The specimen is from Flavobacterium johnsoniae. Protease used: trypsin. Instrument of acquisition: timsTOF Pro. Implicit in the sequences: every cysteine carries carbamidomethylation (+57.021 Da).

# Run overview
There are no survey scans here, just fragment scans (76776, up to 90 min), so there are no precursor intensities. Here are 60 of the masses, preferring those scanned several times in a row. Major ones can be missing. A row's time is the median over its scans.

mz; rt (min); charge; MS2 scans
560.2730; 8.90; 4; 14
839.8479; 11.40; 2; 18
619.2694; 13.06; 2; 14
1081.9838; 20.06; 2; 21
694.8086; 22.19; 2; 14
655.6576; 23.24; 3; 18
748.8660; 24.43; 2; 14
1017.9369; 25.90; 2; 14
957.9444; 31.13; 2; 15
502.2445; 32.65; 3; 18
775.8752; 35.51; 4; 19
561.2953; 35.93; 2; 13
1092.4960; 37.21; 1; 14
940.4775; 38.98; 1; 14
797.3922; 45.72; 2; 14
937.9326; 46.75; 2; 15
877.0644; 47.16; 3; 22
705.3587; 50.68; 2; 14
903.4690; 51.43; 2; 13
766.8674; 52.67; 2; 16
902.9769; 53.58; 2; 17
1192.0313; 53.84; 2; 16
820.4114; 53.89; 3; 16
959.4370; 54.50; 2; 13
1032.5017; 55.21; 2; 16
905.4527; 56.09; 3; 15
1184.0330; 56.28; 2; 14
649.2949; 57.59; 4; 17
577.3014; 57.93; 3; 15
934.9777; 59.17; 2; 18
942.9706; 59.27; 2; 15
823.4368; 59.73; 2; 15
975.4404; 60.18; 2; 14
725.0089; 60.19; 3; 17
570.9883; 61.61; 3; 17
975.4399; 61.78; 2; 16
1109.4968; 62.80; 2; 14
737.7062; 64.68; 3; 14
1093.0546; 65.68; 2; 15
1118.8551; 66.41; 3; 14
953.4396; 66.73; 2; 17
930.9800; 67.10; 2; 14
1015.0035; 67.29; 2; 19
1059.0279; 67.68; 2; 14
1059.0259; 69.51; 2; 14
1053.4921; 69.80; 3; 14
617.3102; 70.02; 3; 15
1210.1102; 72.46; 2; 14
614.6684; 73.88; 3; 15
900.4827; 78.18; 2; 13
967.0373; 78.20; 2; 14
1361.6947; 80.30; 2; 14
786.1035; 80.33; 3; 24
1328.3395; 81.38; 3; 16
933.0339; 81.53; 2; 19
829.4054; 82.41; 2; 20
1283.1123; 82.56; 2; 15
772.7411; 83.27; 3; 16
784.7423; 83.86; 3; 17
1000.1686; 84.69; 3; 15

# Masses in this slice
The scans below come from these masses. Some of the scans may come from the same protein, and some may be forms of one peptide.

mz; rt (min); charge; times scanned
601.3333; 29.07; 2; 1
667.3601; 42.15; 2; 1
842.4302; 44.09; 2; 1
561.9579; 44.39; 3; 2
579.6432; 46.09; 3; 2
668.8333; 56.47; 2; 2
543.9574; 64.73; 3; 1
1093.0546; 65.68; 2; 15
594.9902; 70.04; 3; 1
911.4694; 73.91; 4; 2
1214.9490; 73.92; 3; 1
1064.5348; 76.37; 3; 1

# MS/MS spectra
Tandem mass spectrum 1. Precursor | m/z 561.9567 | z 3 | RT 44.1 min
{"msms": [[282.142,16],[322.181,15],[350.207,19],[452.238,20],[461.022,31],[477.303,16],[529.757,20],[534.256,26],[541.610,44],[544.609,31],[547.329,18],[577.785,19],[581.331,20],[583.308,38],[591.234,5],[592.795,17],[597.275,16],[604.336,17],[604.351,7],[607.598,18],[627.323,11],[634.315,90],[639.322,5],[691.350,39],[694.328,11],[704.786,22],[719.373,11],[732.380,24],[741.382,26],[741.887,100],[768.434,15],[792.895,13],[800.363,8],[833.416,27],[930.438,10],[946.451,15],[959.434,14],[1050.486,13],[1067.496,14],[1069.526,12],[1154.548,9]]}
What each peak is: 604.336 (y5) | 719.373 (y6 +D) | 833.416 (y7 +N) | 1067.496 (y9 +FS) | 534.256 (y9²⁺) | 1154.548 (y10 +S) | 577.785 (y10²⁺) | 634.315 (y11²⁺ +I) | 741.382 (y13²⁺ +TI) | 1050.486 (y9-NH3) | 732.380 (y13-H2O²⁺)
Putative peptide: TTTIISFSNDETARK (secure, 99%)

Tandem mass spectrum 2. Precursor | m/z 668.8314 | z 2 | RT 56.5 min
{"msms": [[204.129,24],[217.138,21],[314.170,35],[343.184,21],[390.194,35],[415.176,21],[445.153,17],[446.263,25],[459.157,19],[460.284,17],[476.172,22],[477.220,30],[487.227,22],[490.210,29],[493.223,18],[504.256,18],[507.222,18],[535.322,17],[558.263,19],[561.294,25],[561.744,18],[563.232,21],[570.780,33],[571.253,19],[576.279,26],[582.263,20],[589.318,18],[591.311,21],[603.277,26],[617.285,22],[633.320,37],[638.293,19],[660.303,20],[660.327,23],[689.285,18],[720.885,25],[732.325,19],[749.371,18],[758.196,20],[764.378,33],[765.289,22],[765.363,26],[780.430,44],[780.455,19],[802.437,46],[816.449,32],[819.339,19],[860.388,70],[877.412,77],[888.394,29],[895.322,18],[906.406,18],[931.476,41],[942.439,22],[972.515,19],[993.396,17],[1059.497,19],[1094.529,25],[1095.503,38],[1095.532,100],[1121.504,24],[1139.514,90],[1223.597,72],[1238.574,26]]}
What each peak is: 460.284 (y4) | 589.318 (y5 +E) | 816.449 (y7 +NL) | 931.476 (y8 +D) | 1094.529 (y9 +Y) | 1223.597 (y10 +E) | 603.277 (y10-H2O²⁺) | 660.327 (parent-NH3²⁺)
Putative peptide: IEYDNLEALEK (probable, 90%)

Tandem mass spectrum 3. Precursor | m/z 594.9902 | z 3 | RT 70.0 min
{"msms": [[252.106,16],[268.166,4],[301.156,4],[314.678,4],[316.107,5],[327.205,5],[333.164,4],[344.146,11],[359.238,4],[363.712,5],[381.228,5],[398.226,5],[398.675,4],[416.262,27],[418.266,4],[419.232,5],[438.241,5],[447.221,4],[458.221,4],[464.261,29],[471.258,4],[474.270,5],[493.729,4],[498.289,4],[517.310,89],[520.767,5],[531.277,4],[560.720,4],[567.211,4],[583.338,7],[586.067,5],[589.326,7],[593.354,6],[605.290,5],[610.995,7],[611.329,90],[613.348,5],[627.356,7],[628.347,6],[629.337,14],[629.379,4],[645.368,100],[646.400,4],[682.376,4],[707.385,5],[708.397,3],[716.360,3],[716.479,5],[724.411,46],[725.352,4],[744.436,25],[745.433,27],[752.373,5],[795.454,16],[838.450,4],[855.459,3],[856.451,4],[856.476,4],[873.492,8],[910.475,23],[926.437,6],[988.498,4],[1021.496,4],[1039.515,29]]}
What each peak is: 359.238 (y3 +IAR) | 416.262 (y4 +G) | 517.310 (y5 +T) | 645.368 (y6 +Q) | 744.436 (y7 +V) | 873.492 (y8 +E) | 988.498 (y9 +D) | 252.106 (b2 +HN) | 464.261 (b4 +VL) | 611.329 (b5 +F) | 724.411 (b6 +I) | 795.454 (b7 +A) | 398.226 (b7²⁺) | 910.475 (b8 +D) | 1039.515 (b9 +E) | 627.356 (y6-H2O) | 628.347 (y6-NH3) | 314.678 (y6-NH3²⁺) | 363.712 (y7-H2O²⁺) | 855.459 (y8-H2O) | 856.451 (y8-NH3) | 333.164 (b3-H2O) | 707.385 (b6-NH3) | 447.221 (b8-NH3²⁺) | 1021.496 (b9-H2O) | 583.338 (a5) | 344.146 (int(DEV)) | 458.221 (int(EVQT)) | 474.270 (int(NVLF))
Putative peptide: HNVLFIADEVQTGIAR (secure, 99%)

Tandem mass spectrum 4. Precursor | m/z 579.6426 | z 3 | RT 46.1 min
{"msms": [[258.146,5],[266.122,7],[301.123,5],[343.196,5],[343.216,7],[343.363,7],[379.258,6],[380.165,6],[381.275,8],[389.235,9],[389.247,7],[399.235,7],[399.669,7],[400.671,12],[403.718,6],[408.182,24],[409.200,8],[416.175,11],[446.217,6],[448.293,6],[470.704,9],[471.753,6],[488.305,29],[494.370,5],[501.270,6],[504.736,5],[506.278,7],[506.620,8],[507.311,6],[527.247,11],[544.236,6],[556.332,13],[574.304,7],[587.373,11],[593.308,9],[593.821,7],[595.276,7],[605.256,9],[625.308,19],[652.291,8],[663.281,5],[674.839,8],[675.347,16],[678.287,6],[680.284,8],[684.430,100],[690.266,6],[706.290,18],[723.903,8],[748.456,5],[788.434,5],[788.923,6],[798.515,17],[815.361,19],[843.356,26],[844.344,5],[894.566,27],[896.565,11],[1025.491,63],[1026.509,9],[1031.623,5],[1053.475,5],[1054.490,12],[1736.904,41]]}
What each peak is: 389.235 (y3 +LEK) | 488.305 (y4 +V) | 587.373 (y5 +V) | 684.430 (y6 +P) | 894.566 (y8 +PL) | 1031.623 (y9 +H) | 506.278 (y13³⁺) | 706.290 (b6) | 843.356 (b7 +H) | 470.704 (b8²⁺ +P) | 1053.475 (b9 +L) | 527.247 (b9²⁺) | 625.308 (b11²⁺ +PV) | 674.839 (b12²⁺ +V) | 258.146 (y2-H2O) | 507.311 (y9-H2O²⁺) | 1025.491 (a9) | 1736.904 (parent) | 266.122 (int(GAH)) | 380.165 (int(GAHN))
Putative peptide: YGAHNYHPLPVVLEK (secure, 99%)

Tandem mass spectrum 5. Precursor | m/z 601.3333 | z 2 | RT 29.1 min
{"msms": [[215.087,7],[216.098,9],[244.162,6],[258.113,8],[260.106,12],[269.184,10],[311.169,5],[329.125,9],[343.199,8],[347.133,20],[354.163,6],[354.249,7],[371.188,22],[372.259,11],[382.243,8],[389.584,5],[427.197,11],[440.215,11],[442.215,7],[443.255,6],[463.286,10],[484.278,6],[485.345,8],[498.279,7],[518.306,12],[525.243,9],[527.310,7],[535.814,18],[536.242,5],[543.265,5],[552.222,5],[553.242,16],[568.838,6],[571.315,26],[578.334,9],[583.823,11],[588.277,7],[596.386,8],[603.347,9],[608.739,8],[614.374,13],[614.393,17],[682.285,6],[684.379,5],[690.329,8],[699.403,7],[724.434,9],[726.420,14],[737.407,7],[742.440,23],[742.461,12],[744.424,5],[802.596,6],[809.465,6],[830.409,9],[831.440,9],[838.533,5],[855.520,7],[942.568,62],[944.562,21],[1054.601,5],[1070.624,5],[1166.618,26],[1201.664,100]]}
What each peak is: 244.162 (y2 +PK) | 372.259 (y3 +K) | 485.345 (y4 +L) | 614.393 (y5 +E) | 742.440 (y6 +Q) | 855.520 (y7 +L) | 942.568 (y8 +S) | 1070.624 (y9 +Q) | 535.814 (y9²⁺) | 260.106 (b2 +MQ) | 347.133 (b3 +S) | 588.277 (b5 +LQ) | 830.409 (b7 +EL) | 354.249 (y3-H2O) | 596.386 (y5-H2O) | 724.434 (y6-H2O) | 527.310 (y9-NH3²⁺) | 329.125 (b3-H2O) | 442.215 (b4-H2O) | 1201.664 (parent) | 484.278 (int(LQEL))
Putative peptide: MQSLQELKPK (secure, 99%)

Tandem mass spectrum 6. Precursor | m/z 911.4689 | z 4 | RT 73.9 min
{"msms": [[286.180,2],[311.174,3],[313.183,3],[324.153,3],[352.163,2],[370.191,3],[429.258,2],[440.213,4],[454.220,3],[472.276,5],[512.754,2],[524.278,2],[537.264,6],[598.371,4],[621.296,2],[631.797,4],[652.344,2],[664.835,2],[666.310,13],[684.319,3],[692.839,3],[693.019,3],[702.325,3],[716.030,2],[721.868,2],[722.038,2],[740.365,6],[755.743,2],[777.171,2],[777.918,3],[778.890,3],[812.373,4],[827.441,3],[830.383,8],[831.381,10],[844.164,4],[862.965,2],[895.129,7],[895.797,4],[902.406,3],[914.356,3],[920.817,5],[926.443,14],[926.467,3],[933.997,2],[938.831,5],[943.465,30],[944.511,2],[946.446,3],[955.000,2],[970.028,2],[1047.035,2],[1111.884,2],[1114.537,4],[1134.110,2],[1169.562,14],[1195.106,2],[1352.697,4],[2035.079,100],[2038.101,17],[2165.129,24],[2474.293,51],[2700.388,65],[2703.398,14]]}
What each peak is: 598.371 (y5) | 664.835 (y12²⁺) | 777.918 (y14²⁺ +II) | 827.441 (y15²⁺ +V) | 862.965 (y16²⁺ +A) | 933.997 (y18²⁺ +AA) | 2035.079 (y20 +PA) | 722.038 (y21³⁺ +E) | 2474.293 (y24 +PNV) | 2700.388 (y26 +PE) | 702.325 (b6) | 830.383 (b7 +Q) | 943.465 (b8 +I) | 1169.562 (b10 +PE) | 524.278 (b5-H2O) | 684.319 (b6-H2O) | 812.373 (b7-H2O) | 926.443 (b8-NH3) | 311.174 (int(PNV)) | 324.153 (int(PEP)) | 440.213 (int(EPNV)) | 537.264 (int(PEPNV)) | 666.310 (int(PEPNVE))
Putative peptide: TVINNCQIPEPNVEPAAAAVIINSDADLDKSVHK (probable, 90%)

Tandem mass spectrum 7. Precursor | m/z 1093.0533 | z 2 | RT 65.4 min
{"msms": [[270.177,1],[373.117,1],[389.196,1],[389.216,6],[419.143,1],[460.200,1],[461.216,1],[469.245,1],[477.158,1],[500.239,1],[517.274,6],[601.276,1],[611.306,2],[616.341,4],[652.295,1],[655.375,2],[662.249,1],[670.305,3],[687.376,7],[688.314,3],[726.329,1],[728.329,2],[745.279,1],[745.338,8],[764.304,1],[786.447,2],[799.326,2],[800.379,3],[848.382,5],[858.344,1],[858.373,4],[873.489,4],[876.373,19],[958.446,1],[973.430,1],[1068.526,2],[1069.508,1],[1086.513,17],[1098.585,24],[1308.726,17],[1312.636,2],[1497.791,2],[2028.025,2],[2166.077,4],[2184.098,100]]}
What each peak is: none made
Putative peptide: unknown
Several fragments fit a peptide of similar m/z: GVITDSDGMPLPGASVAVQGGQK (2+, m/z 1092.55): 389.216 (y4) | 517.274 (y5) | 616.341 (y6) | 687.376 (y7) | 688.314 (b7) | 745.338 (b8) | 786.447 (y8) | 876.373 (b9) | 973.430 (b10) | 1086.513 (b11) | 1098.585 (y12) | 1308.726 (y14)

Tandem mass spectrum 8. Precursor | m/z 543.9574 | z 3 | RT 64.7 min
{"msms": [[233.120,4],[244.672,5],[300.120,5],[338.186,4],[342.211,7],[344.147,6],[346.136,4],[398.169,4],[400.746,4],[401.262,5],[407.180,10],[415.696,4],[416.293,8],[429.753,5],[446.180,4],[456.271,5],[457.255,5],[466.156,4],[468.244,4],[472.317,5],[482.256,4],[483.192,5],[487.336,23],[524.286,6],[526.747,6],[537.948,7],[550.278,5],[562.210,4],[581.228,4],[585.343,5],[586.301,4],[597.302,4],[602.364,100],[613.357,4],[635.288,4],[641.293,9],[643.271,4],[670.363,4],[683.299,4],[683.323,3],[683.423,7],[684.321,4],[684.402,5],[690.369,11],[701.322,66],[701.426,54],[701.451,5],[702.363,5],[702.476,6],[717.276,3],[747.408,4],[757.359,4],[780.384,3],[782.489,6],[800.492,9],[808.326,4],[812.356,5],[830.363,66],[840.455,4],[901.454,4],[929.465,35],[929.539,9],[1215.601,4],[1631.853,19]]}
What each peak is: 416.293 (y3 +IKR) | 487.336 (y4 +A) | 602.364 (y5 +D) | 701.426 (y6 +V) | 800.492 (y7 +V) | 400.746 (y7²⁺) | 929.539 (y8 +E) | 690.369 (y12²⁺) | 338.186 (b3 +HLS) | 586.301 (b5 +FT) | 701.322 (b6 +D) | 830.363 (b7 +E) | 415.696 (b7²⁺) | 585.343 (y5-NH3) | 683.423 (y6-H2O) | 684.402 (y6-NH3) | 342.211 (y6-H2O²⁺) | 782.489 (y7-H2O) | 456.271 (y8-H2O²⁺) | 683.323 (b6-H2O) | 812.356 (b7-H2O) | 537.948 (parent-H2O³⁺) | 344.147 (int(DEV))
Putative peptide: HLSFTDEVVDAIKR (secure, 99%)

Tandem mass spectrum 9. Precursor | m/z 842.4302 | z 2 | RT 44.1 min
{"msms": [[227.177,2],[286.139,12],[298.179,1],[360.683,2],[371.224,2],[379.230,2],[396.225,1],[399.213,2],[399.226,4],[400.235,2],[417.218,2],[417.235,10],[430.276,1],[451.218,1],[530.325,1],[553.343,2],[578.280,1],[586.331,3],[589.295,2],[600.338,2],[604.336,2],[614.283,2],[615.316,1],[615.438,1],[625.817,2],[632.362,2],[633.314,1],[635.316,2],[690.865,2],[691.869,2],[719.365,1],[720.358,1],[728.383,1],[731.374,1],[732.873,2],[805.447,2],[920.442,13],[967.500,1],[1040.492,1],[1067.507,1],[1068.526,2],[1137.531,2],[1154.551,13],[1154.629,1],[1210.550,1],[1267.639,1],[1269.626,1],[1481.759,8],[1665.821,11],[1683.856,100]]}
Same neutral mass as scan 1, at another charge and at about the same time. The peaks in common include scan 1's y5, y6, y9 and y10.
What each peak is: 604.336 (y5) | 719.365 (y6 +D) | 920.442 (y8 +SN) | 1067.507 (y9 +F) | 1154.551 (y10 +S) | 1267.639 (y11 +I) | 690.865 (y12²⁺ +I) | 1481.759 (y13 +T) | 417.235 (b4) | 530.325 (b5 +I) | 586.331 (y5-H2O) | 1137.531 (y10-NH3) | 625.817 (y11-NH3²⁺) | 732.873 (y13-NH3²⁺) | 286.139 (b3-H2O) | 399.226 (b4-H2O) | 1683.856 (parent)
Putative peptide: TTTIISFSNDETARK (secure, 99%)

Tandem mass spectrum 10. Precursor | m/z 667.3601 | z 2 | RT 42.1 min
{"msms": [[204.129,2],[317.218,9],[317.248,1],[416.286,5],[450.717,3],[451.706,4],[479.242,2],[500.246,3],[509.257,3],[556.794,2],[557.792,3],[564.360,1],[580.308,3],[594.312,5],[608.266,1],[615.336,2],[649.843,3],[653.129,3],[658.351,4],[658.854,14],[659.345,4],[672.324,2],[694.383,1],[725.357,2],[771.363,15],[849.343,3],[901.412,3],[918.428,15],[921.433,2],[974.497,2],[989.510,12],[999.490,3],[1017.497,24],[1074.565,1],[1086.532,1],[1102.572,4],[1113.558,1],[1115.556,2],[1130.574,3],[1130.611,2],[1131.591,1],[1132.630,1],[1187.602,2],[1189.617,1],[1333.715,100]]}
What each peak is: 317.218 (y3 +LGK) | 416.286 (y4 +V) | 771.363 (b6) | 918.428 (b7 +F) | 1017.497 (b8 +V) | 509.257 (b8²⁺) | 1130.574 (b9 +L) | 1187.602 (b10 +G) | 594.312 (b10²⁺) | 1074.565 (y9-H2O) | 901.412 (b7-NH3) | 450.717 (b7-H2O²⁺) | 999.490 (b8-H2O) | 500.246 (b8-H2O²⁺) | 1113.558 (b9-NH3) | 556.794 (b9-H2O²⁺) | 989.510 (a8) | 658.351 (parent-H2O²⁺) | 658.854 (parent-NH3²⁺) | 1333.715 (parent)
Putative peptide: QIRDEEFVLGK (secure, 99%)

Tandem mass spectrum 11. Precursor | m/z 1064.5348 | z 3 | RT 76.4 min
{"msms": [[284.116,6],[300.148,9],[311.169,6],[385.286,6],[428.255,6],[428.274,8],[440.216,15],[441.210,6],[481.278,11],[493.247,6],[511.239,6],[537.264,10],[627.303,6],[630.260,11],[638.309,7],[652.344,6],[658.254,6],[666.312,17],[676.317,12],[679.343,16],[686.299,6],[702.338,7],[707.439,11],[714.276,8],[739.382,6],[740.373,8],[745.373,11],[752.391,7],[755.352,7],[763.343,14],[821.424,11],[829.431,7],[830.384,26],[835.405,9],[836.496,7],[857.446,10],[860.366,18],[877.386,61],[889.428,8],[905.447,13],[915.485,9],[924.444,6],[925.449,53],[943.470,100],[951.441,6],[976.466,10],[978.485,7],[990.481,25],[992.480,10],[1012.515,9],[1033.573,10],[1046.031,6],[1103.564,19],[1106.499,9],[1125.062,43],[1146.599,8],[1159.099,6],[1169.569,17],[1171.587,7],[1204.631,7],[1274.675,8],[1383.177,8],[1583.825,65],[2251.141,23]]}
Against scan 6, this peptide measures about 451.26 Da lighter. Recurring here: that scan's b6, b7, b8 and b10. Shifted by that mass: that scan's y20 to 1583.825 (y16 here).
What each peak is: 676.317 (y6) | 763.343 (y7 +S) | 877.386 (y8 +N) | 990.481 (y9 +I) | 1103.564 (y10 +I) | 1583.825 (y16) | 1125.062 (y22²⁺) | 428.255 (b4) | 702.338 (b6 +NC) | 830.384 (b7 +Q) | 943.470 (b8 +I) | 1169.569 (b10 +PE) | 860.366 (y8-NH3) | 925.449 (b8-H2O) | 440.216 (int(EPNV)) | 481.278 (int(PAAAAV)) | 666.312 (int(PEPNVE))
Putative peptide: TVINNCQIPEPNVEPAAAAVIINSDADLDK (probable, 90%)

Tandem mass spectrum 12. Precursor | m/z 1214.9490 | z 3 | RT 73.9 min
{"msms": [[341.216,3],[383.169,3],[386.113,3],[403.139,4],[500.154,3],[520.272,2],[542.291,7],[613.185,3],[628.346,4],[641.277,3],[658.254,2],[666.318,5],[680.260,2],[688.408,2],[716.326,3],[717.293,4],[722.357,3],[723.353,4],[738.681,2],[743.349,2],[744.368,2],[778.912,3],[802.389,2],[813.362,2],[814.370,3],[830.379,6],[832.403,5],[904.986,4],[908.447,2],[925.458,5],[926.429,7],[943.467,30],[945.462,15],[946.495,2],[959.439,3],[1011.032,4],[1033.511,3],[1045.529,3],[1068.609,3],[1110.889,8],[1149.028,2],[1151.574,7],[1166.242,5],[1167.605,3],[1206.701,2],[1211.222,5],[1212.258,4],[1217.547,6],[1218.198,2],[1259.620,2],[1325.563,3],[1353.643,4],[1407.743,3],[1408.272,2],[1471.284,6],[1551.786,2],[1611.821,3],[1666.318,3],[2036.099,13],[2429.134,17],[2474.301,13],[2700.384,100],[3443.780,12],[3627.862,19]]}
Same neutral mass as scan 6, in a different charge state and at about the same time. Recurring here: scan 6's b7, b8, y24 and y26.
What each peak is: 2474.301 (y24) | 2700.384 (y26 +PE) | 1471.284 (y28²⁺ +QI) | 542.291 (b5) | 830.379 (b7 +CQ) | 943.467 (b8 +I) | 813.362 (b7-NH3) | 925.458 (b8-H2O) | 926.429 (b8-NH3) | 1151.574 (b10-H2O) | 802.389 (a7) | 341.216 (int(IIN)) | 403.139 (int(NCQ))
Putative peptide: TVINNCQIPEPNVEPAAAAVIINSDADLDKSVHK (uncertain, 60%)

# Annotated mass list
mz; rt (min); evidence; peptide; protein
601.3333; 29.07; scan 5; MQSLQELKPK; Transport-associated protein (A5FB93)
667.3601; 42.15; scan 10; QIRDEEFVLGK; Transcriptional regulator, GntR family (A0A1M6Z887)
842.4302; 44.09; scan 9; TTTIISFSNDETARK; ornithine aminotransferase (A5FAX1)
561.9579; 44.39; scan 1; TTTIISFSNDETARK; ornithine aminotransferase (A5FAX1)
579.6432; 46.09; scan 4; YGAHNYHPLPVVLEK; ornithine aminotransferase (A5FAX1)
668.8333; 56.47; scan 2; IEYDNLEALEK; ornithine aminotransferase (A5FAX1)
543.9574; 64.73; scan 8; HLSFTDEVVDAIKR; Transcriptional regulator, GntR family (A0A1M6Z887)
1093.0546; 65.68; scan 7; unlabelled; -
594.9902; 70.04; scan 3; HNVLFIADEVQTGIAR; ornithine aminotransferase (A5FAX1)
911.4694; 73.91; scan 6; TVINNCQIPEPNVEPAAAAVIINSDADLDKSVHK; Transport-associated protein (A5FB93)
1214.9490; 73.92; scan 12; TVINNCQIPEPNVEPAAAAVIINSDADLDKSVHK (uncertain); Transport-associated protein (A5FB93), if the peptide is right
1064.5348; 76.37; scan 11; TVINNCQIPEPNVEPAAAAVIINSDADLDK; Transport-associated protein (A5FB93)

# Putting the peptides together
- Scans 1, 2, 3, 4 and 9: 4 peptides of ornithine aminotransferase (Fjoh_4657, A5FAX1). These scans cover residues 22-36, 153-167, 179-189 and 229-244 of its 417 residues.
- Scans 5, 6 and 11: 3 peptides of Transport-associated protein (Fjoh_4528, A5FB93). These scans cover residues 76-109 and 141-150 of its 159 residues. Scan 12 may belong here too.
- Scans 8 and 10: 2 peptides of Transcriptional regulator, GntR family (SAMN05444388_11287, A0A1M6Z887). These scans cover residues 156-169 and 280-290 of its 346 residues.